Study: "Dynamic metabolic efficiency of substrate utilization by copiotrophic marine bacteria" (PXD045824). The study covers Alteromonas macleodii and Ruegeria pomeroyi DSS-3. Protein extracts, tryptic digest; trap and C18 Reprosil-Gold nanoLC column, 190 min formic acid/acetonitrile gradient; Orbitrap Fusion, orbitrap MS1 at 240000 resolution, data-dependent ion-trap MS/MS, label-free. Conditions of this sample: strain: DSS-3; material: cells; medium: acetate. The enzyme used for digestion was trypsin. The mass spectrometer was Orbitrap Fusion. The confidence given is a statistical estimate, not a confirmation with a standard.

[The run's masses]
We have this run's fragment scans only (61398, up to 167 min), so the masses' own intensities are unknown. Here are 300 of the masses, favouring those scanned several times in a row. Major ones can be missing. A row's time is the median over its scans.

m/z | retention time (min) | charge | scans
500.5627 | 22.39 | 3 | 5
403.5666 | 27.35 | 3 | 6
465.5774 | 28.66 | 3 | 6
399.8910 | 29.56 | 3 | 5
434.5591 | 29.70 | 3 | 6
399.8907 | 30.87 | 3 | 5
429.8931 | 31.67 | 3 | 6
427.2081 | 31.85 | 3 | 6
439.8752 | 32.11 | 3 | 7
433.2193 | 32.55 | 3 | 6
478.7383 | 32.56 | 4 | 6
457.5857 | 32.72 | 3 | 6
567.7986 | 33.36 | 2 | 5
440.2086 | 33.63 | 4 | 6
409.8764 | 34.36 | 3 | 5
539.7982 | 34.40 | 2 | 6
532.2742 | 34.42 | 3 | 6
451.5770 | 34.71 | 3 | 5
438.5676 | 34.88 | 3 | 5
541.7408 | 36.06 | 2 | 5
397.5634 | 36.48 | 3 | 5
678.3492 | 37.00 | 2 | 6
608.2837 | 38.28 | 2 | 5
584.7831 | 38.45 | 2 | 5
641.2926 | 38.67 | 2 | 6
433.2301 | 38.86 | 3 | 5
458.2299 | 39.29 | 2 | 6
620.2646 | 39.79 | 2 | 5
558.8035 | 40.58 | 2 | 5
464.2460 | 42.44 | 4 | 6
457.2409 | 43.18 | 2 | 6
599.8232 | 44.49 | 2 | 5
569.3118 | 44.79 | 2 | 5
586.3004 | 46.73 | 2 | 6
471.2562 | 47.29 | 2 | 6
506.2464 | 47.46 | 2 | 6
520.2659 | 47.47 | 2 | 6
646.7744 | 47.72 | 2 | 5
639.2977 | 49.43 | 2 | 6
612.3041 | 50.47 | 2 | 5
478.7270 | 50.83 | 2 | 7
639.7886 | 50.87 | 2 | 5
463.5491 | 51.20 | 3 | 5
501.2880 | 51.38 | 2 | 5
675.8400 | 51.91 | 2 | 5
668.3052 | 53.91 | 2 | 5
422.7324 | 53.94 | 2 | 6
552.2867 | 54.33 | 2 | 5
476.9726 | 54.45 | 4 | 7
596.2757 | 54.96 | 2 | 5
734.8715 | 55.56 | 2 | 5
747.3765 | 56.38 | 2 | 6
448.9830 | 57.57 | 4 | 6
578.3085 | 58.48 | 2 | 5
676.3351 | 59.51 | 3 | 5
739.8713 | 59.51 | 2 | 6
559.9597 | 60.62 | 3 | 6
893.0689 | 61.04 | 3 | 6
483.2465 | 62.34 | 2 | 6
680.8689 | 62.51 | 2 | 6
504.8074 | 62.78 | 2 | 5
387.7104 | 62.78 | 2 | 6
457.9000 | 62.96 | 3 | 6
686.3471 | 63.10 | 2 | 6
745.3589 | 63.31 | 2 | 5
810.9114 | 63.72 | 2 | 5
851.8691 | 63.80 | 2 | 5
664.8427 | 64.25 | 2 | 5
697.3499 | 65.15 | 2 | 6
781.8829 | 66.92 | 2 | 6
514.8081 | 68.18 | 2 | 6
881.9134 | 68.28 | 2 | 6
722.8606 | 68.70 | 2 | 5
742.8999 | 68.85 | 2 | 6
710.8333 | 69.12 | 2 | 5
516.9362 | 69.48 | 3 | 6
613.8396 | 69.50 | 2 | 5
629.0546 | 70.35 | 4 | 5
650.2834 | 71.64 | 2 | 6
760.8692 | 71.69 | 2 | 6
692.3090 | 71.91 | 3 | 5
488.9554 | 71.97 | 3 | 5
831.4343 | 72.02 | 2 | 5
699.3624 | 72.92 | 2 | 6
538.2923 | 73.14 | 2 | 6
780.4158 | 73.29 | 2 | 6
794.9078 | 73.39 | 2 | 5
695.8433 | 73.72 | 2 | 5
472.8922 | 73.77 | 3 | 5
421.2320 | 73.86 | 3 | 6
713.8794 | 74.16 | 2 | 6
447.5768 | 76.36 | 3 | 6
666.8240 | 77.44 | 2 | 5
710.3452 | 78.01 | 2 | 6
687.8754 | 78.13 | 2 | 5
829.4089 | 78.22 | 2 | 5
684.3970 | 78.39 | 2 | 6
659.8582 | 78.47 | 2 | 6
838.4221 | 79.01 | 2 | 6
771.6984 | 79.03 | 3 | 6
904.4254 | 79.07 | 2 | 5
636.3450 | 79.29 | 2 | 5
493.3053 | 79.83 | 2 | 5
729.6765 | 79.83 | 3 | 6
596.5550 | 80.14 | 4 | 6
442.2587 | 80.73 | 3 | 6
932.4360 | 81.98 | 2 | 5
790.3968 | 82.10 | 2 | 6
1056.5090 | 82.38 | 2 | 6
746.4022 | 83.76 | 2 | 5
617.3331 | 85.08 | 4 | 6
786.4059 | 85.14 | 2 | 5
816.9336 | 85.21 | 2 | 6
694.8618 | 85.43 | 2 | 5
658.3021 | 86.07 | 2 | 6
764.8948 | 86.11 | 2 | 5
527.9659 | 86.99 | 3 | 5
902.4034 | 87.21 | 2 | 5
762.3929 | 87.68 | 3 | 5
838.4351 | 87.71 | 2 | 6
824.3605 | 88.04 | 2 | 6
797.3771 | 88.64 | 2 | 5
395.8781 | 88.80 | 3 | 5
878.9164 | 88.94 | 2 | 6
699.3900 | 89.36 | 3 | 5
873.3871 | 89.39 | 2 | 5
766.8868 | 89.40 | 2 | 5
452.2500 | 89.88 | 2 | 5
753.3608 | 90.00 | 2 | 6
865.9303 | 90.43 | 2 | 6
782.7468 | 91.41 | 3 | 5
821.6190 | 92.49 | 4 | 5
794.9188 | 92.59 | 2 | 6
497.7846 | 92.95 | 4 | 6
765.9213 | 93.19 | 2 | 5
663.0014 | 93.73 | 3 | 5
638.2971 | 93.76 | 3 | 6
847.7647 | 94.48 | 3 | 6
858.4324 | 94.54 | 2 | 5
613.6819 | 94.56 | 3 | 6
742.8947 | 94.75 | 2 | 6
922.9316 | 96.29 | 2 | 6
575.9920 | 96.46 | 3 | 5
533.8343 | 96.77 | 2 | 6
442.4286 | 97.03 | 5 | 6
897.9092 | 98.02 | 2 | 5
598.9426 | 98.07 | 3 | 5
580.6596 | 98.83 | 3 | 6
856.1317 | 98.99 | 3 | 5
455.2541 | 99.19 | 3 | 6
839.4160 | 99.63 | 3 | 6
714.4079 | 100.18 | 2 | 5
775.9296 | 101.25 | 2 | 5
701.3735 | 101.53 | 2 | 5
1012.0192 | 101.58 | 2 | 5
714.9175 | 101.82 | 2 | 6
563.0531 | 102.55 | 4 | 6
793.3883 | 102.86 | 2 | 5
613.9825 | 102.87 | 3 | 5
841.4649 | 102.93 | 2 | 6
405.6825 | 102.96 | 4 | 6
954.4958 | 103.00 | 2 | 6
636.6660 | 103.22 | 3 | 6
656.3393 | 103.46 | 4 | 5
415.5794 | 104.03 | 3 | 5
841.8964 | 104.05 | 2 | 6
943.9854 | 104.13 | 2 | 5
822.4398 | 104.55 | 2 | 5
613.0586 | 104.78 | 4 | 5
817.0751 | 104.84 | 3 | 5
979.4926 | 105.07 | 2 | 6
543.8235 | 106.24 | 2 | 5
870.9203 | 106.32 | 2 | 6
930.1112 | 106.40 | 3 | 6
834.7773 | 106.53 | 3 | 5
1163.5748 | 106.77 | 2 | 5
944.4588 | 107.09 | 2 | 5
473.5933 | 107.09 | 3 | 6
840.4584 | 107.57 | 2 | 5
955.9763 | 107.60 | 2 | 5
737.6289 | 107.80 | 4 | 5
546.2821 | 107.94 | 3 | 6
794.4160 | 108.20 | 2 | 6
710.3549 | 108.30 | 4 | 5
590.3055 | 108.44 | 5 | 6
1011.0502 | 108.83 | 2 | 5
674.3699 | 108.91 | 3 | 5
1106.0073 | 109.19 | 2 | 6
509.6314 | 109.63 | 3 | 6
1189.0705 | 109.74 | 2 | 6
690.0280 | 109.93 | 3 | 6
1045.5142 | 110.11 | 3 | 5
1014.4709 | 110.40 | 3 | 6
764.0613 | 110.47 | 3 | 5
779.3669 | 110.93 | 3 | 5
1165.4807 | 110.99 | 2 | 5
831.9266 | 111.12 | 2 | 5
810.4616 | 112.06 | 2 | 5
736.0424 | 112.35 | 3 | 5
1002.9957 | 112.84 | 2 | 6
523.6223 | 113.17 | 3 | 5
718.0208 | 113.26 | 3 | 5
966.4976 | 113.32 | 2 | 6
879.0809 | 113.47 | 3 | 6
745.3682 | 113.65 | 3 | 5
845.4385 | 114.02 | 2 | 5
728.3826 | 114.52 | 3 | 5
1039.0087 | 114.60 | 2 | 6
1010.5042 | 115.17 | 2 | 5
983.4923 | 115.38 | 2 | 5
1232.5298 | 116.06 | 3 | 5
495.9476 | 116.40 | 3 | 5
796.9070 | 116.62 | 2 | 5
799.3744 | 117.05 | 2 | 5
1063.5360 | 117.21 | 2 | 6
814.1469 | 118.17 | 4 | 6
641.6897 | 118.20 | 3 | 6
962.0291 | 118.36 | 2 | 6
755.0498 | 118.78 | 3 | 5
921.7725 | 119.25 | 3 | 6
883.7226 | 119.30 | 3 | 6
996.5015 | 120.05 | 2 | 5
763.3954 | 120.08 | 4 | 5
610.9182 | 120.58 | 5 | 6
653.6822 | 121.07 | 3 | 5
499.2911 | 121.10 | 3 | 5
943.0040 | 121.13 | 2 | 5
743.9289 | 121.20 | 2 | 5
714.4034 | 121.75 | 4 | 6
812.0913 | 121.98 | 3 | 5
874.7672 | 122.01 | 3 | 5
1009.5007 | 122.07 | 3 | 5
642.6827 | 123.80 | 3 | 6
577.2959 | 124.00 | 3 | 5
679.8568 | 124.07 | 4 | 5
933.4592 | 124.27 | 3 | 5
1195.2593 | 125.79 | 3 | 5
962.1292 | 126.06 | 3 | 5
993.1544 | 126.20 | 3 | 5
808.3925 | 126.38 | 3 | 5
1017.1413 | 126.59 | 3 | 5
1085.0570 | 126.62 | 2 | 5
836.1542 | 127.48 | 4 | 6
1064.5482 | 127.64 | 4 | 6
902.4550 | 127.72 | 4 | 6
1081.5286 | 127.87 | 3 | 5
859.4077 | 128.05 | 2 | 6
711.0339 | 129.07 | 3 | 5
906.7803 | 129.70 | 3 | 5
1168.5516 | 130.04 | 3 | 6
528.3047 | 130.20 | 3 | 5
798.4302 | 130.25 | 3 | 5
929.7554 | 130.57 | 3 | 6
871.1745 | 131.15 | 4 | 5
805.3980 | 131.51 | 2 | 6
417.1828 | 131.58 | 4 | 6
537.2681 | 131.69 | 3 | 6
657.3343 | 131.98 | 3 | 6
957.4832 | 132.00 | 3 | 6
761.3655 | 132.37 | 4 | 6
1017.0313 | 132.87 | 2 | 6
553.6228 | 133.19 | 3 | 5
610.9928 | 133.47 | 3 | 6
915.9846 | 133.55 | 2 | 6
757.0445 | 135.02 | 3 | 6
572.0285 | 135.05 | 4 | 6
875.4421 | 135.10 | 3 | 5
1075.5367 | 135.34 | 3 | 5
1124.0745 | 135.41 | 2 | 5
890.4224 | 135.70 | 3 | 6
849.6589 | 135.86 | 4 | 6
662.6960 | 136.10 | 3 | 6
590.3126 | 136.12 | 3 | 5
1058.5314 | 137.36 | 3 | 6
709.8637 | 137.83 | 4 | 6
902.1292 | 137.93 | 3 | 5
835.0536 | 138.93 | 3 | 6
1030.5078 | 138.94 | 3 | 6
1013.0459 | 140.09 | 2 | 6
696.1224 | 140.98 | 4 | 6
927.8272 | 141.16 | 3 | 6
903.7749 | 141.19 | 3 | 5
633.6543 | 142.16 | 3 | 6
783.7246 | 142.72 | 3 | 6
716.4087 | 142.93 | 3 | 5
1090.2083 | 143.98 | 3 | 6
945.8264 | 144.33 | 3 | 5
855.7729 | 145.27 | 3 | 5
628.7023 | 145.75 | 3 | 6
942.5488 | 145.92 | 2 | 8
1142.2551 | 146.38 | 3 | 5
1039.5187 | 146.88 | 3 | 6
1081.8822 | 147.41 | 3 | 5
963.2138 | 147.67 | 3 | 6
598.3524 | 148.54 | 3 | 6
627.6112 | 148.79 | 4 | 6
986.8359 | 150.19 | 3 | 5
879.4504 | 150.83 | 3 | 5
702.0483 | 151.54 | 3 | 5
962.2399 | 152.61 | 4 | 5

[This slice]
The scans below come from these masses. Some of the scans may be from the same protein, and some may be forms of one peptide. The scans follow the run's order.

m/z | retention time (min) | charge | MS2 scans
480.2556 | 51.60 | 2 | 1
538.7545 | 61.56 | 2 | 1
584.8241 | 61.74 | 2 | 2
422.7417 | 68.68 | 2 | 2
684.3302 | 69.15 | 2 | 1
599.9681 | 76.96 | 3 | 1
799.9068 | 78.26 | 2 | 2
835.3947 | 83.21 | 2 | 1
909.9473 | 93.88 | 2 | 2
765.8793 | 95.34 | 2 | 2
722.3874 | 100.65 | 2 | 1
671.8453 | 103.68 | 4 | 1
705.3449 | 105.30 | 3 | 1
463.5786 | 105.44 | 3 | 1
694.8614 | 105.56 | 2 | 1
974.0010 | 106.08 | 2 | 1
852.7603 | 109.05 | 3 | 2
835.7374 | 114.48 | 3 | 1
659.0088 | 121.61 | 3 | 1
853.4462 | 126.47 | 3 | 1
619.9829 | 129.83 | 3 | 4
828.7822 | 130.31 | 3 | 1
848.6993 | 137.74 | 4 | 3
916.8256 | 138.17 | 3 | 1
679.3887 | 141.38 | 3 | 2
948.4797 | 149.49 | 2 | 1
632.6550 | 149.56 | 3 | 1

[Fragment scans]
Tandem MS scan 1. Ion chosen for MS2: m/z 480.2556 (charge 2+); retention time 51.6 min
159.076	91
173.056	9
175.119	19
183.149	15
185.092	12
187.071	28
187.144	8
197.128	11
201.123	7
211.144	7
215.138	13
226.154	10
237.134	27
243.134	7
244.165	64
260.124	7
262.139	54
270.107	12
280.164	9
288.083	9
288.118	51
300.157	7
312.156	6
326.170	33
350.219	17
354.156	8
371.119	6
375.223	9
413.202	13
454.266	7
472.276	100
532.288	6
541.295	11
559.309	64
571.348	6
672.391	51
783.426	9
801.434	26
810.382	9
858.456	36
Ion assignments:
  159.076 b2
  183.149 internal PI-CO
  185.092 internal SP
  187.071 internal GE
  201.123 internal LS
  211.144 internal PI
  215.138 internal EL-CO
  243.134 internal EL
  260.124 a3
  262.139 y2
  270.107 b3-H2O
  288.118 b3
  300.157 internal GEL
  326.170 internal PID
  375.223 y3
  413.202 internal SPID
  454.266 y4-H2O
  472.276 y4
  541.295 y5-H2O
  559.309 y5
  672.391 y6
  783.426 y7-H2O
  801.434 y7
  858.456 y8
Best candidate: TGELSPIDK, probability 99%
Source protein: Ribose-5-phosphate isomerase A (rpiA, Q5LTT5)

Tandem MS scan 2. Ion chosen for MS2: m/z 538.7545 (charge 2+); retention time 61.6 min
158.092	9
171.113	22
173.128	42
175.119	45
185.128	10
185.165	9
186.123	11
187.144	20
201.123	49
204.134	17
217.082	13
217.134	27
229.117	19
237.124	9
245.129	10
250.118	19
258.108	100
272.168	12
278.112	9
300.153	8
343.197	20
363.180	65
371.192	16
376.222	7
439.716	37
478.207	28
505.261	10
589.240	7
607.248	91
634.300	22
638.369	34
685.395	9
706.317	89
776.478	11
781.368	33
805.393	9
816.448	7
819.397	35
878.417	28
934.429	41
Ion assignments:
  158.092 y1-NH3
  175.119 y1
  201.123 internal DL-CO
  229.117 internal DL
  258.108 b3
  300.153 internal ADL
  343.197 a4
  363.180 y3
  371.192 b4
  478.207 y4
  589.240 y5-H2O
  607.248 y5
  706.317 y6
  819.397 y7
  934.429 y8
Best candidate: AADLVEDGMR, probability 99%
Source protein: Ribose-5-phosphate isomerase A (rpiA, Q5LTT5)

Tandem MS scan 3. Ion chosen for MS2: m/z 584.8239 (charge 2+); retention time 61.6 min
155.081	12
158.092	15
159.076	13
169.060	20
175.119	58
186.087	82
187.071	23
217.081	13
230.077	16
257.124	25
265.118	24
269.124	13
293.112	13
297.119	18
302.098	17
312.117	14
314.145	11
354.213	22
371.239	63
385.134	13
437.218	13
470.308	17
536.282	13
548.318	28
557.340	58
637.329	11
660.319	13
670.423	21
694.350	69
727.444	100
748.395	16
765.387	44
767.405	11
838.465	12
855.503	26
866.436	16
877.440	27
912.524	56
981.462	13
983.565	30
Ion assignments:
  158.092 a2
  169.060 b2-NH3
  175.119 y1
  186.087 b2
  257.124 b3
  297.119 b4-NH3
  314.145 b4
  354.213 y3-NH3
  371.239 y3
  470.308 y4
  557.340 y5
  670.423 y6
  727.444 y7
  855.503 y8
  912.524 y9
  983.565 y10
Best candidate: ANAGQGLSVPVR, probability 99%
Source protein: AsmA family protein (SPO0945, Q5LUV7)
Likely co-fragmented peptide: ADDTAGTVFDR, 2+, precursor 584.27. Ions: b2 187.071, b3 302.098, y4 536.282, y5 637.329, y6 694.350, y7 765.387, y8 866.436, y9 981.462

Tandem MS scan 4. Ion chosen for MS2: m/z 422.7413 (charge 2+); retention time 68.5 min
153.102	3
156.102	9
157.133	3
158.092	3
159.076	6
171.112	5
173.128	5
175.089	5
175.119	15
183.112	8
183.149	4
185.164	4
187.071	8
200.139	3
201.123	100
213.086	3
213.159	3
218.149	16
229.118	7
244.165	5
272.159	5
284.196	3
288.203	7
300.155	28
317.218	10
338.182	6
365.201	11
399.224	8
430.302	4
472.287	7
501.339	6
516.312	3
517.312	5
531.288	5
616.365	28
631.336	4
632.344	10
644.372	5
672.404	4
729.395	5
Ion assignments:
  159.076 internal DA-CO
  171.112 internal VA
  185.164 internal LV-CO
  187.071 internal DA
  200.139 y2-H2O
  201.123 a2
  213.159 internal LV
  218.149 y2
  229.118 b2
  284.196 internal ALV
  300.155 internal IDA
  317.218 y3
  399.224 internal DALV
  430.302 y4
  501.339 y5
  616.365 y6
Best candidate: DIDALVAK, probability 99%
Source protein: Paraquat-inducible protein, putative (SPO1249, Q5LU11)

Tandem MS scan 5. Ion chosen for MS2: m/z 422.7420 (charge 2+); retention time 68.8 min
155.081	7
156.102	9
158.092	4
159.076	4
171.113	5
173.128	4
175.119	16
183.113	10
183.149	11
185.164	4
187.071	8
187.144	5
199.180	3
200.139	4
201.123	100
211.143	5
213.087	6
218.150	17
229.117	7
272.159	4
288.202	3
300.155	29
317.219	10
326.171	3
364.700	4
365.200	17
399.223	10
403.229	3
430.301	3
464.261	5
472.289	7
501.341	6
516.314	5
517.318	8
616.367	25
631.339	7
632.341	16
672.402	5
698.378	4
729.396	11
Same precursor as scan 4 and at about the same time. Recurring here: scan 4's b2, y2, y3, y4, y5 and y6.
Ion assignments:
  159.076 internal DA-CO
  171.113 internal VA
  187.071 internal DA
  200.139 y2-H2O
  201.123 a2
  218.150 y2
  229.117 b2
  300.155 internal IDA
  317.219 y3
  399.223 internal DALV
  430.301 y4
  501.341 y5
  616.367 y6
  698.378 b7
Best candidate: DIDALVAK, probability 99%
Source protein: Paraquat-inducible protein, putative (SPO1249, Q5LU11)
Likely co-fragmented peptide: LPDLVER, 2+, precursor 421.24. Ions: y1 175.119, b2 211.143, b3 326.171, y3 403.229, y4 516.314, y5 631.339

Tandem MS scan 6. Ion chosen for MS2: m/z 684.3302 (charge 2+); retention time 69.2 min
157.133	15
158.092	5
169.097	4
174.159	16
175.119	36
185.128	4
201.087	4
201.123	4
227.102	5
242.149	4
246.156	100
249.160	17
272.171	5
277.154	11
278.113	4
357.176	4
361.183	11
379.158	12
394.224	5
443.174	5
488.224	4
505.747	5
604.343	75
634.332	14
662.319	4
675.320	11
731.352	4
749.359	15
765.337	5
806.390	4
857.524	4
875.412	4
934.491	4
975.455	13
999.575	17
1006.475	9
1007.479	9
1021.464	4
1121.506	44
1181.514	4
Ion assignments: -
Best candidate: none found

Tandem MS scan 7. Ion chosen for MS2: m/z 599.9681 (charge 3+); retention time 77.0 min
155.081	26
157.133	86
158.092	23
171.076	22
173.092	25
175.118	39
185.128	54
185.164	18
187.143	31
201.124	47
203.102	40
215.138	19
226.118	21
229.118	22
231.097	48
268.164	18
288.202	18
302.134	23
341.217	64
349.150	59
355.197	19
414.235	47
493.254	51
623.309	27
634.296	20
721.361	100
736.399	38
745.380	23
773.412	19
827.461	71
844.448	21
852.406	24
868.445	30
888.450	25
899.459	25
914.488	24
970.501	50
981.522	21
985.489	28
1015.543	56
Ion assignments:
  173.092 a2
  868.445 y7
  981.522 y8
Best candidate: EAAGSVNSTLSTFEEKK, probability 60% / another sequence or form, probability 40%
Source protein: Paraquat-inducible protein, putative (SPO1249, Q5LU11), if the peptide is right
Likely co-fragmented peptide: TEAYIYDAVR, 2+, precursor 600.80. Ions: y1 175.118, b2 231.097, b3 302.134, y6 736.399, y7 899.459, y8 970.501

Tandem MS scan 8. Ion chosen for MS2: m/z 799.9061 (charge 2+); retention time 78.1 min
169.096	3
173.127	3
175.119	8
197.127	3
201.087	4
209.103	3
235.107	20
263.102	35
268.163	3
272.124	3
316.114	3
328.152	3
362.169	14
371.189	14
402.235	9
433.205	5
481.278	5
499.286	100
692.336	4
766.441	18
Ion assignments:
  169.096 internal AP
  197.127 internal VP
  201.087 internal AE
  235.107 a2
  263.102 b2
  268.163 internal PAV
  272.124 internal AEA
  362.169 b3
  371.189 internal VAEA
  402.235 y4
  433.205 b4
  481.278 y5-H2O
  499.286 y5
  766.441 y8
Best candidate: DFVAEAEAPAVPPGTK, probability 90%
Source protein: Paraquat-inducible protein, putative (SPO1249, Q5LU11)

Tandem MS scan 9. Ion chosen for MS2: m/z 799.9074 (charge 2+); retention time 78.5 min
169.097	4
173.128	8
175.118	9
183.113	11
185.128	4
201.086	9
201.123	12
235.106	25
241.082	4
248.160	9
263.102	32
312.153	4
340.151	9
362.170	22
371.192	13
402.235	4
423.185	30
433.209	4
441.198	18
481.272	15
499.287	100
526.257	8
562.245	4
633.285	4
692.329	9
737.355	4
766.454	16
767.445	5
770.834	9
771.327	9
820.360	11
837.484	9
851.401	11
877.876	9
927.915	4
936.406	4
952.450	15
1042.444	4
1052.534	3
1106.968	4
The same precursor as scan 8 and at about the same time. The peaks in common include that scan's b2, b3, b4, y4, y5 and y8.
Ion assignments:
  169.097 internal AP
  201.086 internal AE
  235.106 a2
  248.160 y2
  263.102 b2
  362.170 b3
  371.192 internal VAEA
  402.235 y4
  433.209 b4
  481.272 y5-H2O
  499.287 y5
  562.245 b5
  633.285 b6
  766.454 y8
  837.484 y9
Best candidate: DFVAEAEAPAVPPGTK, probability 99%
Source protein: Paraquat-inducible protein, putative (SPO1249, Q5LU11)

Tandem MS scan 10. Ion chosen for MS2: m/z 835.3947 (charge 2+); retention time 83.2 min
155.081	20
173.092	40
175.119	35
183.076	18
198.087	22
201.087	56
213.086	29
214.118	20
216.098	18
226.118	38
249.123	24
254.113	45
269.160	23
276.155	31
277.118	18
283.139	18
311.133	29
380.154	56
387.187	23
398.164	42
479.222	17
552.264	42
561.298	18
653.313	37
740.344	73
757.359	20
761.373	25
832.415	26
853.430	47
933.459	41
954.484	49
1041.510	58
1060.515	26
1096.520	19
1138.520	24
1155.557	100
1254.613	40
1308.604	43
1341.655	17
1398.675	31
Ion assignments:
  173.092 a2
  183.076 b2-H2O
  198.087 internal AGS-H2O
  201.087 b2
  214.118 internal VN
  216.098 internal AGS
  249.123 internal TF
  254.113 b3-H2O
  276.155 y2
  277.118 internal FE
  311.133 b4-H2O
  387.187 y3-H2O
  398.164 b5-H2O
  552.264 y4
  653.313 y5
  740.344 y6
  853.430 y7
  954.484 y8
  1041.510 y9
  1138.520 y10-NH3
  1155.557 y10
  1254.613 y11
  1341.655 y12
  1398.675 y13
Best candidate: EAAGSVNSTLSTFEEK, probability 99%
Source protein: Paraquat-inducible protein, putative (SPO1249, Q5LU11)

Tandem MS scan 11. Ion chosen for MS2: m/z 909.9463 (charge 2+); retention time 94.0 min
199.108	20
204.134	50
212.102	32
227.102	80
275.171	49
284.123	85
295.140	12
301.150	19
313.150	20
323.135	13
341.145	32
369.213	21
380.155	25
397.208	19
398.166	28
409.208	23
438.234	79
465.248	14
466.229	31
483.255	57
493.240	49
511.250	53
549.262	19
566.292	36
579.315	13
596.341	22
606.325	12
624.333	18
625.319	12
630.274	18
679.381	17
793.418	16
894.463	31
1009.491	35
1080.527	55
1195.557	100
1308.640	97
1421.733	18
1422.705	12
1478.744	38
Ion assignments:
  199.108 internal PE-CO
  204.134 y2
  212.102 b3
  227.102 internal PE
  275.171 y3
  284.123 internal GPE
  313.150 a4
  323.135 b4-H2O
  341.145 b4
  380.155 b5-H2O
  397.208 internal PEGL
  398.166 b5
  438.234 y4
  483.255 a6
  493.240 b6-H2O
  511.250 b6
  549.262 y5-NH3
  566.292 y5
  596.341 a7
  606.325 b7-H2O
  624.333 b7
  625.319 internal PEGLLD
  679.381 y6
  793.418 y7
  894.463 y8
  1009.491 y9
  1080.527 y10
  1195.557 y11
  1308.640 y12
  1421.733 y13
  1478.744 y14
Best candidate: GGPEGLLDADTNLQYAGK, probability 98%
Source protein: Transglycosylase SLT domain protein (SPO2284, Q5LR47)

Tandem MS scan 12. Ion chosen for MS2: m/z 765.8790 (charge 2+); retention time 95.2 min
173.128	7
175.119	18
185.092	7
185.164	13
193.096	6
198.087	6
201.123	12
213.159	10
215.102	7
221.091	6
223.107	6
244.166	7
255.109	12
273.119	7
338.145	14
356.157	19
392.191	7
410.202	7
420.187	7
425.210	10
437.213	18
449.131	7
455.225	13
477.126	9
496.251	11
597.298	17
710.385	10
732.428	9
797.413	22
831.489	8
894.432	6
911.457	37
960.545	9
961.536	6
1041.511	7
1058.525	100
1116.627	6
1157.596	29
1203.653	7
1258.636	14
Ion assignments:
  173.128 internal TV-CO
  175.119 y1
  201.123 internal TV
  255.109 b4-H2O
  273.119 b4
  356.157 b5-H2O
  425.210 y3
  455.225 b6-H2O
  496.251 y4
  597.298 y5
  710.385 y6
  797.413 y7
  894.432 y8-NH3
  911.457 y8
  1058.525 y9
  1157.596 y10
  1258.636 y11
Best candidate: GGGTTVFNSLTASYR, probability 99%
Source protein: AsmA family protein (SPO0945, Q5LUV7)
Likely co-fragmented peptide: VDISGVEVGTQISVK, 2+, precursor 765.92. Ions: b2 215.102, y7 732.428, y8 831.489, y11 1116.627, y12 1203.653

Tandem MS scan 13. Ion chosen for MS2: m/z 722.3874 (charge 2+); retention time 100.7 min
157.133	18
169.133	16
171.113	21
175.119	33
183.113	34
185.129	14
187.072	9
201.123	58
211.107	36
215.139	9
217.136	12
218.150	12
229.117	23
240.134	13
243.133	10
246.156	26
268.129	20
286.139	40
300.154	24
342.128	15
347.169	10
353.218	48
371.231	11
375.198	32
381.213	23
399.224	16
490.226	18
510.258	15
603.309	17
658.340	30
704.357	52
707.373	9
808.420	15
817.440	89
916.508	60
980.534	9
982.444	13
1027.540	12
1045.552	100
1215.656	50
Ion assignments:
  171.113 internal GI
  175.119 y1
  201.123 a2
  211.107 b2-H2O
  215.139 internal IT
  229.117 b2
  243.133 internal IE
  246.156 y2
  268.129 b3-H2O
  286.139 b3
  300.154 internal GIE
  371.231 a4
  375.198 y3
  381.213 b4-H2O
  399.224 b4
  490.226 y4
  510.258 b5-H2O
  603.309 y5
  704.357 y6
  817.440 y7
  916.508 y8
  1027.540 y9-H2O
  1045.552 y9
  1215.656 y11
Best candidate: EVGIEVITLDEAR, probability 99%
Source protein: Ribose-5-phosphate isomerase A (rpiA, Q5LTT5)

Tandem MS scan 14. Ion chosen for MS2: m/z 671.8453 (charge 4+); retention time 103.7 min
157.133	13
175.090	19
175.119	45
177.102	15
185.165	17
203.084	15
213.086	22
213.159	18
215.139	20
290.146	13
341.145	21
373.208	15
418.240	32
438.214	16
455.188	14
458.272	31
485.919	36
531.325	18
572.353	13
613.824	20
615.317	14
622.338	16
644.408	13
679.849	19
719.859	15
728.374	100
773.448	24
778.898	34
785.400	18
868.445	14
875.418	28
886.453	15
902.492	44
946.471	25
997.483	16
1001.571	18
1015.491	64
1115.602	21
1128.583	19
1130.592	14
Ion assignments:
  175.119 y1
  213.086 internal PD
  215.139 internal IT
  290.146 y2
  341.145 internal PDQ
  418.240 y3
  455.188 internal PDQN
  485.919 y12+++
  531.325 y4
  613.824 y10-NH3++
  615.317 b11++
  622.338 y10++
  644.408 y5
  679.849 y11++
  719.859 y12-NH3++
  728.374 y12++
  773.448 y6
  778.898 y13++
  785.400 b7
  868.445 b8-H2O
  886.453 b8
  902.492 y7
  997.483 b9-H2O
  1001.571 y8
  1015.491 b9
  1115.602 y9
  1128.583 b10
Best candidate: KLGEELDTEITPDQNVEELIKDR, probability 99%
Source protein: AsmA family protein (SPO0945, Q5LUV7)

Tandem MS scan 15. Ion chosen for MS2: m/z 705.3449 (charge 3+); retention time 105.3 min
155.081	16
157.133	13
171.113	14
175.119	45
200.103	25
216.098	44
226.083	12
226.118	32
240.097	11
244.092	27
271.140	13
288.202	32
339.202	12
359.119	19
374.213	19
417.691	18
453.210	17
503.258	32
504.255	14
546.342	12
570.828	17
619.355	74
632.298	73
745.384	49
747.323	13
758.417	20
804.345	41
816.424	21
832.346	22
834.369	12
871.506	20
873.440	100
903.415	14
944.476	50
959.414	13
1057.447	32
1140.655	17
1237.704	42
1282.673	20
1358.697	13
Ion assignments:
  155.081 internal PG
  175.119 y1
  200.103 internal AQ
  216.098 a2
  226.083 b2-H2O
  226.118 internal PGA
  244.092 b2
  339.202 internal PGAL
  359.119 b3
  374.213 y3
  503.258 y4
  632.298 y5
  745.384 y6
  816.424 y7
  832.346 b7
  873.440 y8
  944.476 y9
  1282.673 y13
Best candidate: NEDMDKVPGALAGALEEAQR, probability 99%
Source protein: Paraquat-inducible protein, putative (SPO1249, Q5LU11)

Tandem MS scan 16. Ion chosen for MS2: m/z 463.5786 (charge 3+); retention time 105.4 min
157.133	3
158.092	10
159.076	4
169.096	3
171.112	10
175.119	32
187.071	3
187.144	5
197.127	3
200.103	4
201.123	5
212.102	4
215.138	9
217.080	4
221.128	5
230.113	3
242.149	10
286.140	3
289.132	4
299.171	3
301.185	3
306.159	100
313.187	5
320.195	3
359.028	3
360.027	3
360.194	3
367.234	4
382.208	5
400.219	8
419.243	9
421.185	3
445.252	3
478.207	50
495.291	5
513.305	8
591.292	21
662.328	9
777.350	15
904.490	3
Ion assignments:
  158.092 y1-NH3
  159.076 internal DA-CO
  171.112 b2
  175.119 y1
  187.071 internal DA
  187.144 internal TL-CO
  197.127 internal TL-H2O
  200.103 internal AQ
  212.102 internal QT-H2O
  215.138 internal TL
  230.113 internal QT
  242.149 internal ALG
  286.140 internal VDA
  289.132 y2-NH3
  299.171 b3
  306.159 y2
  382.208 b4-H2O
  400.219 b4
  421.185 y3
  478.207 y4
  495.291 b5-H2O
  513.305 b5
  591.292 y5
  662.328 y6
  777.350 y7
Best candidate: VAQTLVDALGDMR, probability 99%
Source protein: Paraquat-inducible protein, putative (SPO1249, Q5LU11)

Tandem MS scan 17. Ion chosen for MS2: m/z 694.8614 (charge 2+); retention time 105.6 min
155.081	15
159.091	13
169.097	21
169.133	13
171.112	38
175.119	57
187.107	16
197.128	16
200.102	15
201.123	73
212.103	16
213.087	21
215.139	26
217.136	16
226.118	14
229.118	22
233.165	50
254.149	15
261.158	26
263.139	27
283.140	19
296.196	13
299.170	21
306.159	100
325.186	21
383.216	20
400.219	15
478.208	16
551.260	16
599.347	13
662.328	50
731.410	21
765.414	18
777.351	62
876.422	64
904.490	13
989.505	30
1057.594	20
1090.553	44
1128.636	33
Same neutral mass as scan 16, in a different charge state and at about the same time. The peaks in common include scan 16's b2, b3, b4, y1, y2, y4, y6 and y7.
Ion assignments:
  171.112 b2
  175.119 y1
  197.128 internal TL-H2O
  200.102 internal AQ
  215.139 internal TL
  299.170 b3
  306.159 y2
  400.219 b4
  478.208 y4
  662.328 y6
  777.351 y7
  876.422 y8
  989.505 y9
  1090.553 y10
Best candidate: VAQTLVDALGDMR, probability 99%
Source protein: Paraquat-inducible protein, putative (SPO1249, Q5LU11)

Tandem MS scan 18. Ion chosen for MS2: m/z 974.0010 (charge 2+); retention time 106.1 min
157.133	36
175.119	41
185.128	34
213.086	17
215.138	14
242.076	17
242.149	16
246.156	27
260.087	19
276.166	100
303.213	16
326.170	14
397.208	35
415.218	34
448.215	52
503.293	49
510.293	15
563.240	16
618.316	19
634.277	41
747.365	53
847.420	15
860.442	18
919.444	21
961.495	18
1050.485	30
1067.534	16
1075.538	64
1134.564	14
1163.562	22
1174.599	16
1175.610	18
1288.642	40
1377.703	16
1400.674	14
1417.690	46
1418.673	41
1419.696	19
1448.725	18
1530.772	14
Ion assignments:
  157.133 a2
  175.119 y1
  185.128 b2
  215.138 internal TL
  276.166 y2
  397.208 b4-H2O
  415.218 b4
  448.215 y4
  510.293 b5-H2O
  563.240 y5
  634.277 y6
  747.365 y7
  860.442 y8
  961.495 y9
  1067.534 b10-H2O
  1075.538 y10
  1174.599 y11
  1175.610 y11 13C
  1288.642 y12
  1400.674 y13-NH3
  1417.690 y13
  1530.772 y14
Best candidate: AIETLENVNTILADGDTR with an M+2 precursor, probability 99%
Source protein: Paraquat-inducible protein, putative (SPO1249, Q5LU11)

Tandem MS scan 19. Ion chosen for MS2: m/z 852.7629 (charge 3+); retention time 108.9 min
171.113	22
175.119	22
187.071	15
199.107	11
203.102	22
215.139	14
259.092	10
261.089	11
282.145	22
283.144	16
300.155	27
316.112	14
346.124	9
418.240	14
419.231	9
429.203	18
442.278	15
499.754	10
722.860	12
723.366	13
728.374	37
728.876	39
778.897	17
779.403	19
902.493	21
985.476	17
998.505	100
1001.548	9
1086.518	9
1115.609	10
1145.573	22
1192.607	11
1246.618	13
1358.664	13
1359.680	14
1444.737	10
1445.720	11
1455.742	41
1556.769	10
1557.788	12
Relative to scan 14, this peptide measures about 128.09 Da lighter. The peaks in common include scan 14's y1, y3, y7, y9, y12++ and y13++.
Ion assignments:
  171.113 b2
  175.119 y1
  282.145 b3-H2O
  300.155 b3
  316.112 internal GEE
  346.124 internal DTE
  418.240 y3
  429.203 b4
  728.374 y12++
  728.876 y12++ 13C
  778.897 y13++
  779.403 y13++ 13C
  902.493 y7
  1115.609 y9
  1455.742 y12
Best candidate: LGEELDTEITPDQNVEELIKDR, probability 99%
Source protein: AsmA family protein (SPO0945, Q5LUV7)
Likely co-fragmented peptide: MEPTTFPSWADVAPR, 2+, precursor 852.91. Ions: b2 261.089, y4 442.278, y9 998.505, y10 1145.573, y11 1246.618

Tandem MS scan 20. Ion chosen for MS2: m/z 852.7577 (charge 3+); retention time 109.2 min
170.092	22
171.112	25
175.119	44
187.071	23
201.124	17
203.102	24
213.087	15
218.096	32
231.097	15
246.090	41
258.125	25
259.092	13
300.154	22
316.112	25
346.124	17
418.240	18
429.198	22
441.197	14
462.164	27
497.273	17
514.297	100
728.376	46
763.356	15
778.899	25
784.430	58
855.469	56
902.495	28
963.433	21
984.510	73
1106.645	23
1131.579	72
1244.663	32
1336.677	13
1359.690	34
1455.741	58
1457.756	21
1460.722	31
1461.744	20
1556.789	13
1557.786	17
The same precursor as scan 19 and at about the same time. Recurring here: that scan's b3, b4, y1, y3, y7, y12, y12++ and y13++.
Ion assignments:
  171.112 b2
  175.119 y1
  300.154 b3
  316.112 internal GEE
  346.124 internal DTE
  418.240 y3
  429.198 b4
  514.297 y4-NH3
  728.376 y12++
  778.899 y13++
  902.495 y7
  1455.741 y12
  1556.789 y13
  1557.786 y13 13C
Best candidate: LGEELDTEITPDQNVEELIKDR, probability 90%
Source protein: AsmA family protein (SPO0945, Q5LUV7)

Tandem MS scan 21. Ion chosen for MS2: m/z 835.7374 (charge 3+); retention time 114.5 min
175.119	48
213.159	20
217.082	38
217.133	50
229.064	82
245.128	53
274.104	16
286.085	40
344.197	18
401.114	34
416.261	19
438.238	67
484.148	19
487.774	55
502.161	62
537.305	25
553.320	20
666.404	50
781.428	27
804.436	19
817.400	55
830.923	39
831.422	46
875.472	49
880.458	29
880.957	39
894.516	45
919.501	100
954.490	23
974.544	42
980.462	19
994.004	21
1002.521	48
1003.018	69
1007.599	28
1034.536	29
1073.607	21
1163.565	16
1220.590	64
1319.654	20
Ion assignments:
  175.119 y1
  229.064 b2
  274.104 internal GDT
  286.085 b3
  344.197 internal PFV
  401.114 b4
  416.261 y3
  484.148 b5-H2O
  502.161 b5
  553.320 y4
  666.404 y5
  781.428 y6
  830.923 y14++
  831.422 y14++ 13C
  880.458 y15++
  880.957 y15++ 13C
  894.516 y7
  994.004 y17-NH3++
  1002.521 y17++
  1003.018 y17++ 13C
  1007.599 y8
Best candidate: MN(-nh3)GDTPFVTDEGNHILDLHLQR, probability 40% / another sequence or form, probability 60%
Source protein: Ribose-5-phosphate isomerase A (rpiA, Q5LTT5), if the peptide is right

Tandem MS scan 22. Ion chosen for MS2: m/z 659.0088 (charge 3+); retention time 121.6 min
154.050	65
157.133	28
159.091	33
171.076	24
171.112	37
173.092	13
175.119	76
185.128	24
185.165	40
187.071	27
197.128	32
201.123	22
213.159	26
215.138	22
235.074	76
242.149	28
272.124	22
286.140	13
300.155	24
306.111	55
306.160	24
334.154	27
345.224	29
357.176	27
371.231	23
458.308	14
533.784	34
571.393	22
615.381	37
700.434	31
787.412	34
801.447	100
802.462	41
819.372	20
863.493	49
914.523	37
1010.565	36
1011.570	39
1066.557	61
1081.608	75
Ion assignments:
  159.091 W immonium
  242.149 internal AGL
  300.155 internal GLE
  306.160 a2
  334.154 b2
  357.176 internal LGEG
  371.231 y3-NH3
  615.381 y6
  801.447 y8
  819.372 b8
  914.523 y9
Best candidate: FWNVSGAGLELGEGGIQLK, probability 90%
Source protein: Paraquat-inducible protein, putative (SPO1249, Q5LU11)

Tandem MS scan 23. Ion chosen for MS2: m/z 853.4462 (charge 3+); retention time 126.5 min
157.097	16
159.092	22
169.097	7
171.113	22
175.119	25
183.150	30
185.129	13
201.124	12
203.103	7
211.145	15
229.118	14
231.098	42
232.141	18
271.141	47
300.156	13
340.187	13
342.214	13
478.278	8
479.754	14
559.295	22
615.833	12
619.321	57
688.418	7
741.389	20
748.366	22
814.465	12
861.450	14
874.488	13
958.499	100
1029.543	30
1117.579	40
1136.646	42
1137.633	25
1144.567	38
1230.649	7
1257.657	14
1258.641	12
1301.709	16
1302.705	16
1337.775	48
Ion assignments:
  159.092 W immonium
  169.097 internal AP
  171.113 b2
  175.119 y1
  183.150 internal PI-CO
  185.129 internal LA
  201.124 internal ID-CO
  211.145 internal PI
  229.118 internal ID
  300.156 internal AID
  340.187 internal PIE
  478.278 b5
  479.754 y8++
  559.295 b10++
  615.833 b11++
  619.321 y5
  688.418 b7
  748.366 y6
  861.450 y7
  874.488 b8
  958.499 y8
  1029.543 y9
  1117.579 b10
  1144.567 y10
  1230.649 b11
  1257.657 y11
  1301.709 b12
  1302.705 b12 13C
Best candidate: AVLGHPIWDQLAIDAPIEPAFER, probability 90%
Source protein: histidine kinase (ntrB, Q5LRN7)

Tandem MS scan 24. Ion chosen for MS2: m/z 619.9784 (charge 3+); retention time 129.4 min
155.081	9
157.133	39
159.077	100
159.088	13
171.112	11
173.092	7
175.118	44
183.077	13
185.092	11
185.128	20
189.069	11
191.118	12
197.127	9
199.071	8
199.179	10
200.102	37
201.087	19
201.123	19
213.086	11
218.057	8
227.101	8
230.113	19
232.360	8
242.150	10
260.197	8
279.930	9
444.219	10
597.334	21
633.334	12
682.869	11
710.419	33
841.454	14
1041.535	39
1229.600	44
Ion assignments:
  157.133 internal AI-CO
  159.077 b2
  171.112 internal IG
  173.092 internal AE-CO
  183.077 internal AE-H2O
  185.128 internal AI
  189.069 internal GM
  200.102 internal AQ
  201.087 internal AE
  230.113 b3
  242.150 internal AIG
  260.197 y2
  597.334 y5
  710.419 y6
  841.454 y7
  1041.535 y9
  1229.600 y11
Best candidate: SAAQSAIGMAEMLAHEIK, probability 90%
Source protein: histidine kinase (ntrB, Q5LRN7)

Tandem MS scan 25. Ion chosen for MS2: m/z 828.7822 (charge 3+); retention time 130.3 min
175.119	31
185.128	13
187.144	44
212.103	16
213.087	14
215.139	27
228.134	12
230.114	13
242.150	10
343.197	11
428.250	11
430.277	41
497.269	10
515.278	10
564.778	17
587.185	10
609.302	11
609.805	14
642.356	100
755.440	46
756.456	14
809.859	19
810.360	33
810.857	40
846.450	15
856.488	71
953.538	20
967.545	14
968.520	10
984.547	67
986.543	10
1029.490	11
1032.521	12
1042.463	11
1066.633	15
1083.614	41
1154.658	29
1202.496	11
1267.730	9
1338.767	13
Ion assignments:
  175.119 y1
  185.128 internal AL
  187.144 a2
  212.103 internal QT-H2O
  213.087 internal PD
  215.139 b2
  228.134 internal VQ
  230.114 internal QT
  242.150 internal LQ
  343.197 b3
  430.277 y4
  497.269 b5-H2O
  515.278 b5
  642.356 y6
  755.440 y7
  856.488 y8
  984.547 y9
  1029.490 b11-H2O
  1083.614 y10
  1154.658 y11
  1267.730 y12
  1338.767 y13
Best candidate: TLQTASTAADSVALAVQTLPDLAAR, probability 99%
Source protein: Paraquat-inducible protein, putative (SPO1249, Q5LU11)

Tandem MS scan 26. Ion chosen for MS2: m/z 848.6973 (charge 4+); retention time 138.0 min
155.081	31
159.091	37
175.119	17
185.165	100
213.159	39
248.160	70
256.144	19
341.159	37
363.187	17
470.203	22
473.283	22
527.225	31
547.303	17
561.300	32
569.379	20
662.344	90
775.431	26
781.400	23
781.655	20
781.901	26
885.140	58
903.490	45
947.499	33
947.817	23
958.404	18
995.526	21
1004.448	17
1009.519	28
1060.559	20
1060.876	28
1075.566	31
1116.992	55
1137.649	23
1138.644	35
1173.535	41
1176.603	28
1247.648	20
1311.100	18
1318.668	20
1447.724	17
Ion assignments:
  155.081 internal GP
  159.091 W immonium
  185.165 a2
  213.159 b2
  248.160 y2
  341.159 internal GPW
  363.187 y3
  470.203 internal PWAD
  662.344 y6
  781.400 y29++++
  781.655 y29++++ 13C
  781.901 y29++++ 13C2
  885.140 y25+++
  1075.566 y10
  1176.603 y11
  1247.648 y12
  1318.668 y13
  1447.724 y14
Best candidate: IVGPWADPSIRPDLSQVIEAATGLDKEAVDTK, probability 90%
Source protein: AsmA family protein (SPO0945, Q5LUV7)
Likely co-fragmented peptide: NASHQDTGFFTEALSERDPELFGAITSELGR, 4+, precursor 849.66. Ions: y1 175.119, y5 561.300, y7 775.431, y9 903.490, b9 958.404

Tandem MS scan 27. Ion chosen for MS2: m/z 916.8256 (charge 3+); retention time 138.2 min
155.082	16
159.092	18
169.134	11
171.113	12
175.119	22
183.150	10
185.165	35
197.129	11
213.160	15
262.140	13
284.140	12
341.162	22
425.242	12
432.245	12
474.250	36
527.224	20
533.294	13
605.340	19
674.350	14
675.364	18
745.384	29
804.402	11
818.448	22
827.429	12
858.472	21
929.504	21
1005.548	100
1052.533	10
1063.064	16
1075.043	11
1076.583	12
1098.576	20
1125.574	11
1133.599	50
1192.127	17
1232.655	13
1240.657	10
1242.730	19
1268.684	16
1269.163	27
Against scan 26, the neutral mass is about 643.31 Da lighter. Recurring here: scan 26's b2. Shifted by that mass: that scan's y11 to 533.294 (y5 here), y13 to 675.364 (y7 here).
Ion assignments:
  159.092 W immonium
  185.165 a2
  213.160 b2
  262.140 y2
  341.162 internal GPW
  432.245 y4
  533.294 y5
  675.364 y7
  1005.548 y19++
  1063.064 y20++
  1098.576 y21++
Best candidate: IVGPWADPSIRPDLSQVIEAATGLDK, probability 90%
Source protein: AsmA family protein (SPO0945, Q5LUV7)

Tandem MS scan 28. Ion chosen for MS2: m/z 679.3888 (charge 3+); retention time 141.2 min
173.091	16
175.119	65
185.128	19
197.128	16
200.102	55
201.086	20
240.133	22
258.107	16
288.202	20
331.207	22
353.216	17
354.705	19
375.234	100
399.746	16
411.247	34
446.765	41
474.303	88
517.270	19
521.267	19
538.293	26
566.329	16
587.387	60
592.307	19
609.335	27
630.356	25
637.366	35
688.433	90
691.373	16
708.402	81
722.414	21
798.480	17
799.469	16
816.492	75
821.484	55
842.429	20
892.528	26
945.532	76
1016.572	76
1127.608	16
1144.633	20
Ion assignments:
  173.091 internal AE-CO
  175.119 y1
  185.128 internal AL
  197.128 b2
  200.102 internal AQ
  201.086 internal AE
  240.133 internal PAA
  258.107 internal EQ
  288.202 y2
  353.216 internal PAAL
  375.234 y3
  399.746 y7-H2O++
  474.303 y4
  538.293 internal PAALNA
  566.329 b6
  587.387 y5
  637.366 b7
  688.433 y6
  691.373 b8-NH3
  708.402 b8
  798.480 y7-H2O
  799.469 y7-NH3
  816.492 y7
  821.484 b9
  892.528 b10
  945.532 y8
  1016.572 y9
  1127.608 y10-NH3
  1144.633 y10
Best candidate: VPAALNAALAQAEQTLVSIR, probability 98%
Source protein: Paraquat-inducible protein, putative (SPO1249, Q5LU11)

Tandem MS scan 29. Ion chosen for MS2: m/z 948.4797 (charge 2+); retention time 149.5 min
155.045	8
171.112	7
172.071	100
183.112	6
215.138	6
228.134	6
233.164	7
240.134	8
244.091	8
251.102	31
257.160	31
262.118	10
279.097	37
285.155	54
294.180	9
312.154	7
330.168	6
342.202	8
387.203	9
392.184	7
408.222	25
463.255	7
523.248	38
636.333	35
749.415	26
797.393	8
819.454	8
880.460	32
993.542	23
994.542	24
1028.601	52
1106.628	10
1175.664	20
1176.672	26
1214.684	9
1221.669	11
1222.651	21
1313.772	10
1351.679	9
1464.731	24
Ion assignments:
  155.045 b2-NH3
  172.071 b2
  228.134 internal NL
  244.091 internal NE
  257.160 a3
  262.118 internal FN
  285.155 b3
  294.180 y2
  342.202 internal DLL
  408.222 y3
  523.248 y4
  636.333 y5
  749.415 y6
  797.393 y13-H2O++
  880.460 y7
  993.542 y8
  994.542 y8 13C
  1106.628 y9
  1464.731 y12
Best candidate: GNLFNEDLLMLLDNFK, probability 99%
Source protein: AsmA family protein (SPO0945, Q5LUV7)

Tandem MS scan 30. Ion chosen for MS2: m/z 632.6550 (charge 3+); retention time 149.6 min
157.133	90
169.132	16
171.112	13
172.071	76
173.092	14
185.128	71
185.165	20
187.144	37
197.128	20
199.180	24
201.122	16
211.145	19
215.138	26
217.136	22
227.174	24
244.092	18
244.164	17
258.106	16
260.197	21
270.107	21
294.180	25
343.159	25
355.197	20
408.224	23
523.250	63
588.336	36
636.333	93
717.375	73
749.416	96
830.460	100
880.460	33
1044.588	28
Same neutral mass as scan 29, in a different charge state and at about the same time. The peaks in common include that scan's b2, y2, y3, y4, y5, y6 and y7.
Ion assignments:
  172.071 b2
  294.180 y2
  343.159 internal LDN
  408.224 y3
  523.250 y4
  636.333 y5
  749.416 y6
  880.460 y7
Best candidate: GNLFNEDLLMLLDNFK, probability 90%
Source protein: AsmA family protein (SPO0945, Q5LUV7)
Likely co-fragmented peptide: ALAESIVGLTLLEAQELK, 3+, precursor 633.37. Ions: b2 185.128, y2 260.197, y5 588.336, y6 717.375, y7 830.460, y9 1044.588

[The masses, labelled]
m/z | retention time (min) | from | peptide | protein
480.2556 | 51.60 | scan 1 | TGELSPIDK | rpiA
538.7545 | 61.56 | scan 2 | AADLVEDGMR | rpiA
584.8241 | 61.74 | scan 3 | ANAGQGLSVPVR | AsmA family protein (Q5LUV7)
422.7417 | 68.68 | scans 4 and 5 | DIDALVAK | Paraquat-inducible protein, putative (Q5LU11)
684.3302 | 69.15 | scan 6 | unknown | -
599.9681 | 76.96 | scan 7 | EAAGSVNSTLSTFEEKK (uncertain) | Paraquat-inducible protein, putative (Q5LU11), if the peptide is right
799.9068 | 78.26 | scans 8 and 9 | DFVAEAEAPAVPPGTK | Paraquat-inducible protein, putative (Q5LU11)
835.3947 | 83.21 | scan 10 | EAAGSVNSTLSTFEEK | Paraquat-inducible protein, putative (Q5LU11)
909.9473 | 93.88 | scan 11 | GGPEGLLDADTNLQYAGK | Transglycosylase SLT domain protein (Q5LR47)
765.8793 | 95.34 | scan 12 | GGGTTVFNSLTASYR | AsmA family protein (Q5LUV7)
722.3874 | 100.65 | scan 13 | EVGIEVITLDEAR | rpiA
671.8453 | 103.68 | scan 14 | KLGEELDTEITPDQNVEELIKDR | AsmA family protein (Q5LUV7)
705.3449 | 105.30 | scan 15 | NEDMDKVPGALAGALEEAQR | Paraquat-inducible protein, putative (Q5LU11)
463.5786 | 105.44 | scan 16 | VAQTLVDALGDMR | Paraquat-inducible protein, putative (Q5LU11)
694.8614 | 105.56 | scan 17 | VAQTLVDALGDMR | Paraquat-inducible protein, putative (Q5LU11)
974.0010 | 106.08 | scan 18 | AIETLENVNTILADGDTR with an M+2 precursor | Paraquat-inducible protein, putative (Q5LU11)
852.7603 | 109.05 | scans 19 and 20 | LGEELDTEITPDQNVEELIKDR | AsmA family protein (Q5LUV7)
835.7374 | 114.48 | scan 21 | MN(-nh3)GDTPFVTDEGNHILDLHLQR (only a guess) | rpiA, if the peptide is right
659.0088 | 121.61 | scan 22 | FWNVSGAGLELGEGGIQLK | Paraquat-inducible protein, putative (Q5LU11)
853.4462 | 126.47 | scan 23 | AVLGHPIWDQLAIDAPIEPAFER | ntrB
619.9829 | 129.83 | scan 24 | SAAQSAIGMAEMLAHEIK | ntrB
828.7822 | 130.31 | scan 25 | TLQTASTAADSVALAVQTLPDLAAR | Paraquat-inducible protein, putative (Q5LU11)
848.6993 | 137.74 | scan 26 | IVGPWADPSIRPDLSQVIEAATGLDKEAVDTK | AsmA family protein (Q5LUV7)
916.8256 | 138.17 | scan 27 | IVGPWADPSIRPDLSQVIEAATGLDK | AsmA family protein (Q5LUV7)
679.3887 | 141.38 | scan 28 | VPAALNAALAQAEQTLVSIR | Paraquat-inducible protein, putative (Q5LU11)
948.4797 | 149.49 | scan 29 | GNLFNEDLLMLLDNFK | AsmA family protein (Q5LUV7)
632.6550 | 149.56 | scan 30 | GNLFNEDLLMLLDNFK | AsmA family protein (Q5LUV7)

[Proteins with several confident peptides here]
- Scans 1, 2 and 13: 3 peptides of Ribose-5-phosphate isomerase A (rpiA, Q5LTT5). These scans cover residues 2-10, 19-28 and 70-82 of its 262 residues. Scan 21 may belong here too.
- Scans 3, 12, 14, 19, 20, 26, 27, 29 and 30: 7 peptides of AsmA family protein (SPO0945, Q5LUV7). These scans cover residues 498-512, 516-531, 556-599 and 607-629 of its 645 residues.
- Scans 4, 5, 8, 9, 10, 15, 16, 17, 18, 22, 25 and 28: 9 peptides of Paraquat-inducible protein, putative (SPO1249, Q5LU11). These scans cover residues 149-164, 226-244, 451-468, 547-554, 586-621, 623-635, 687-706 and 723-747 of its 804 residues. Scan 7 may belong here too.
- Scans 23 and 24: 2 peptides of histidine kinase (ntrB, Q5LRN7). These scans cover residues 41-63 and 123-140 of its 359 residues.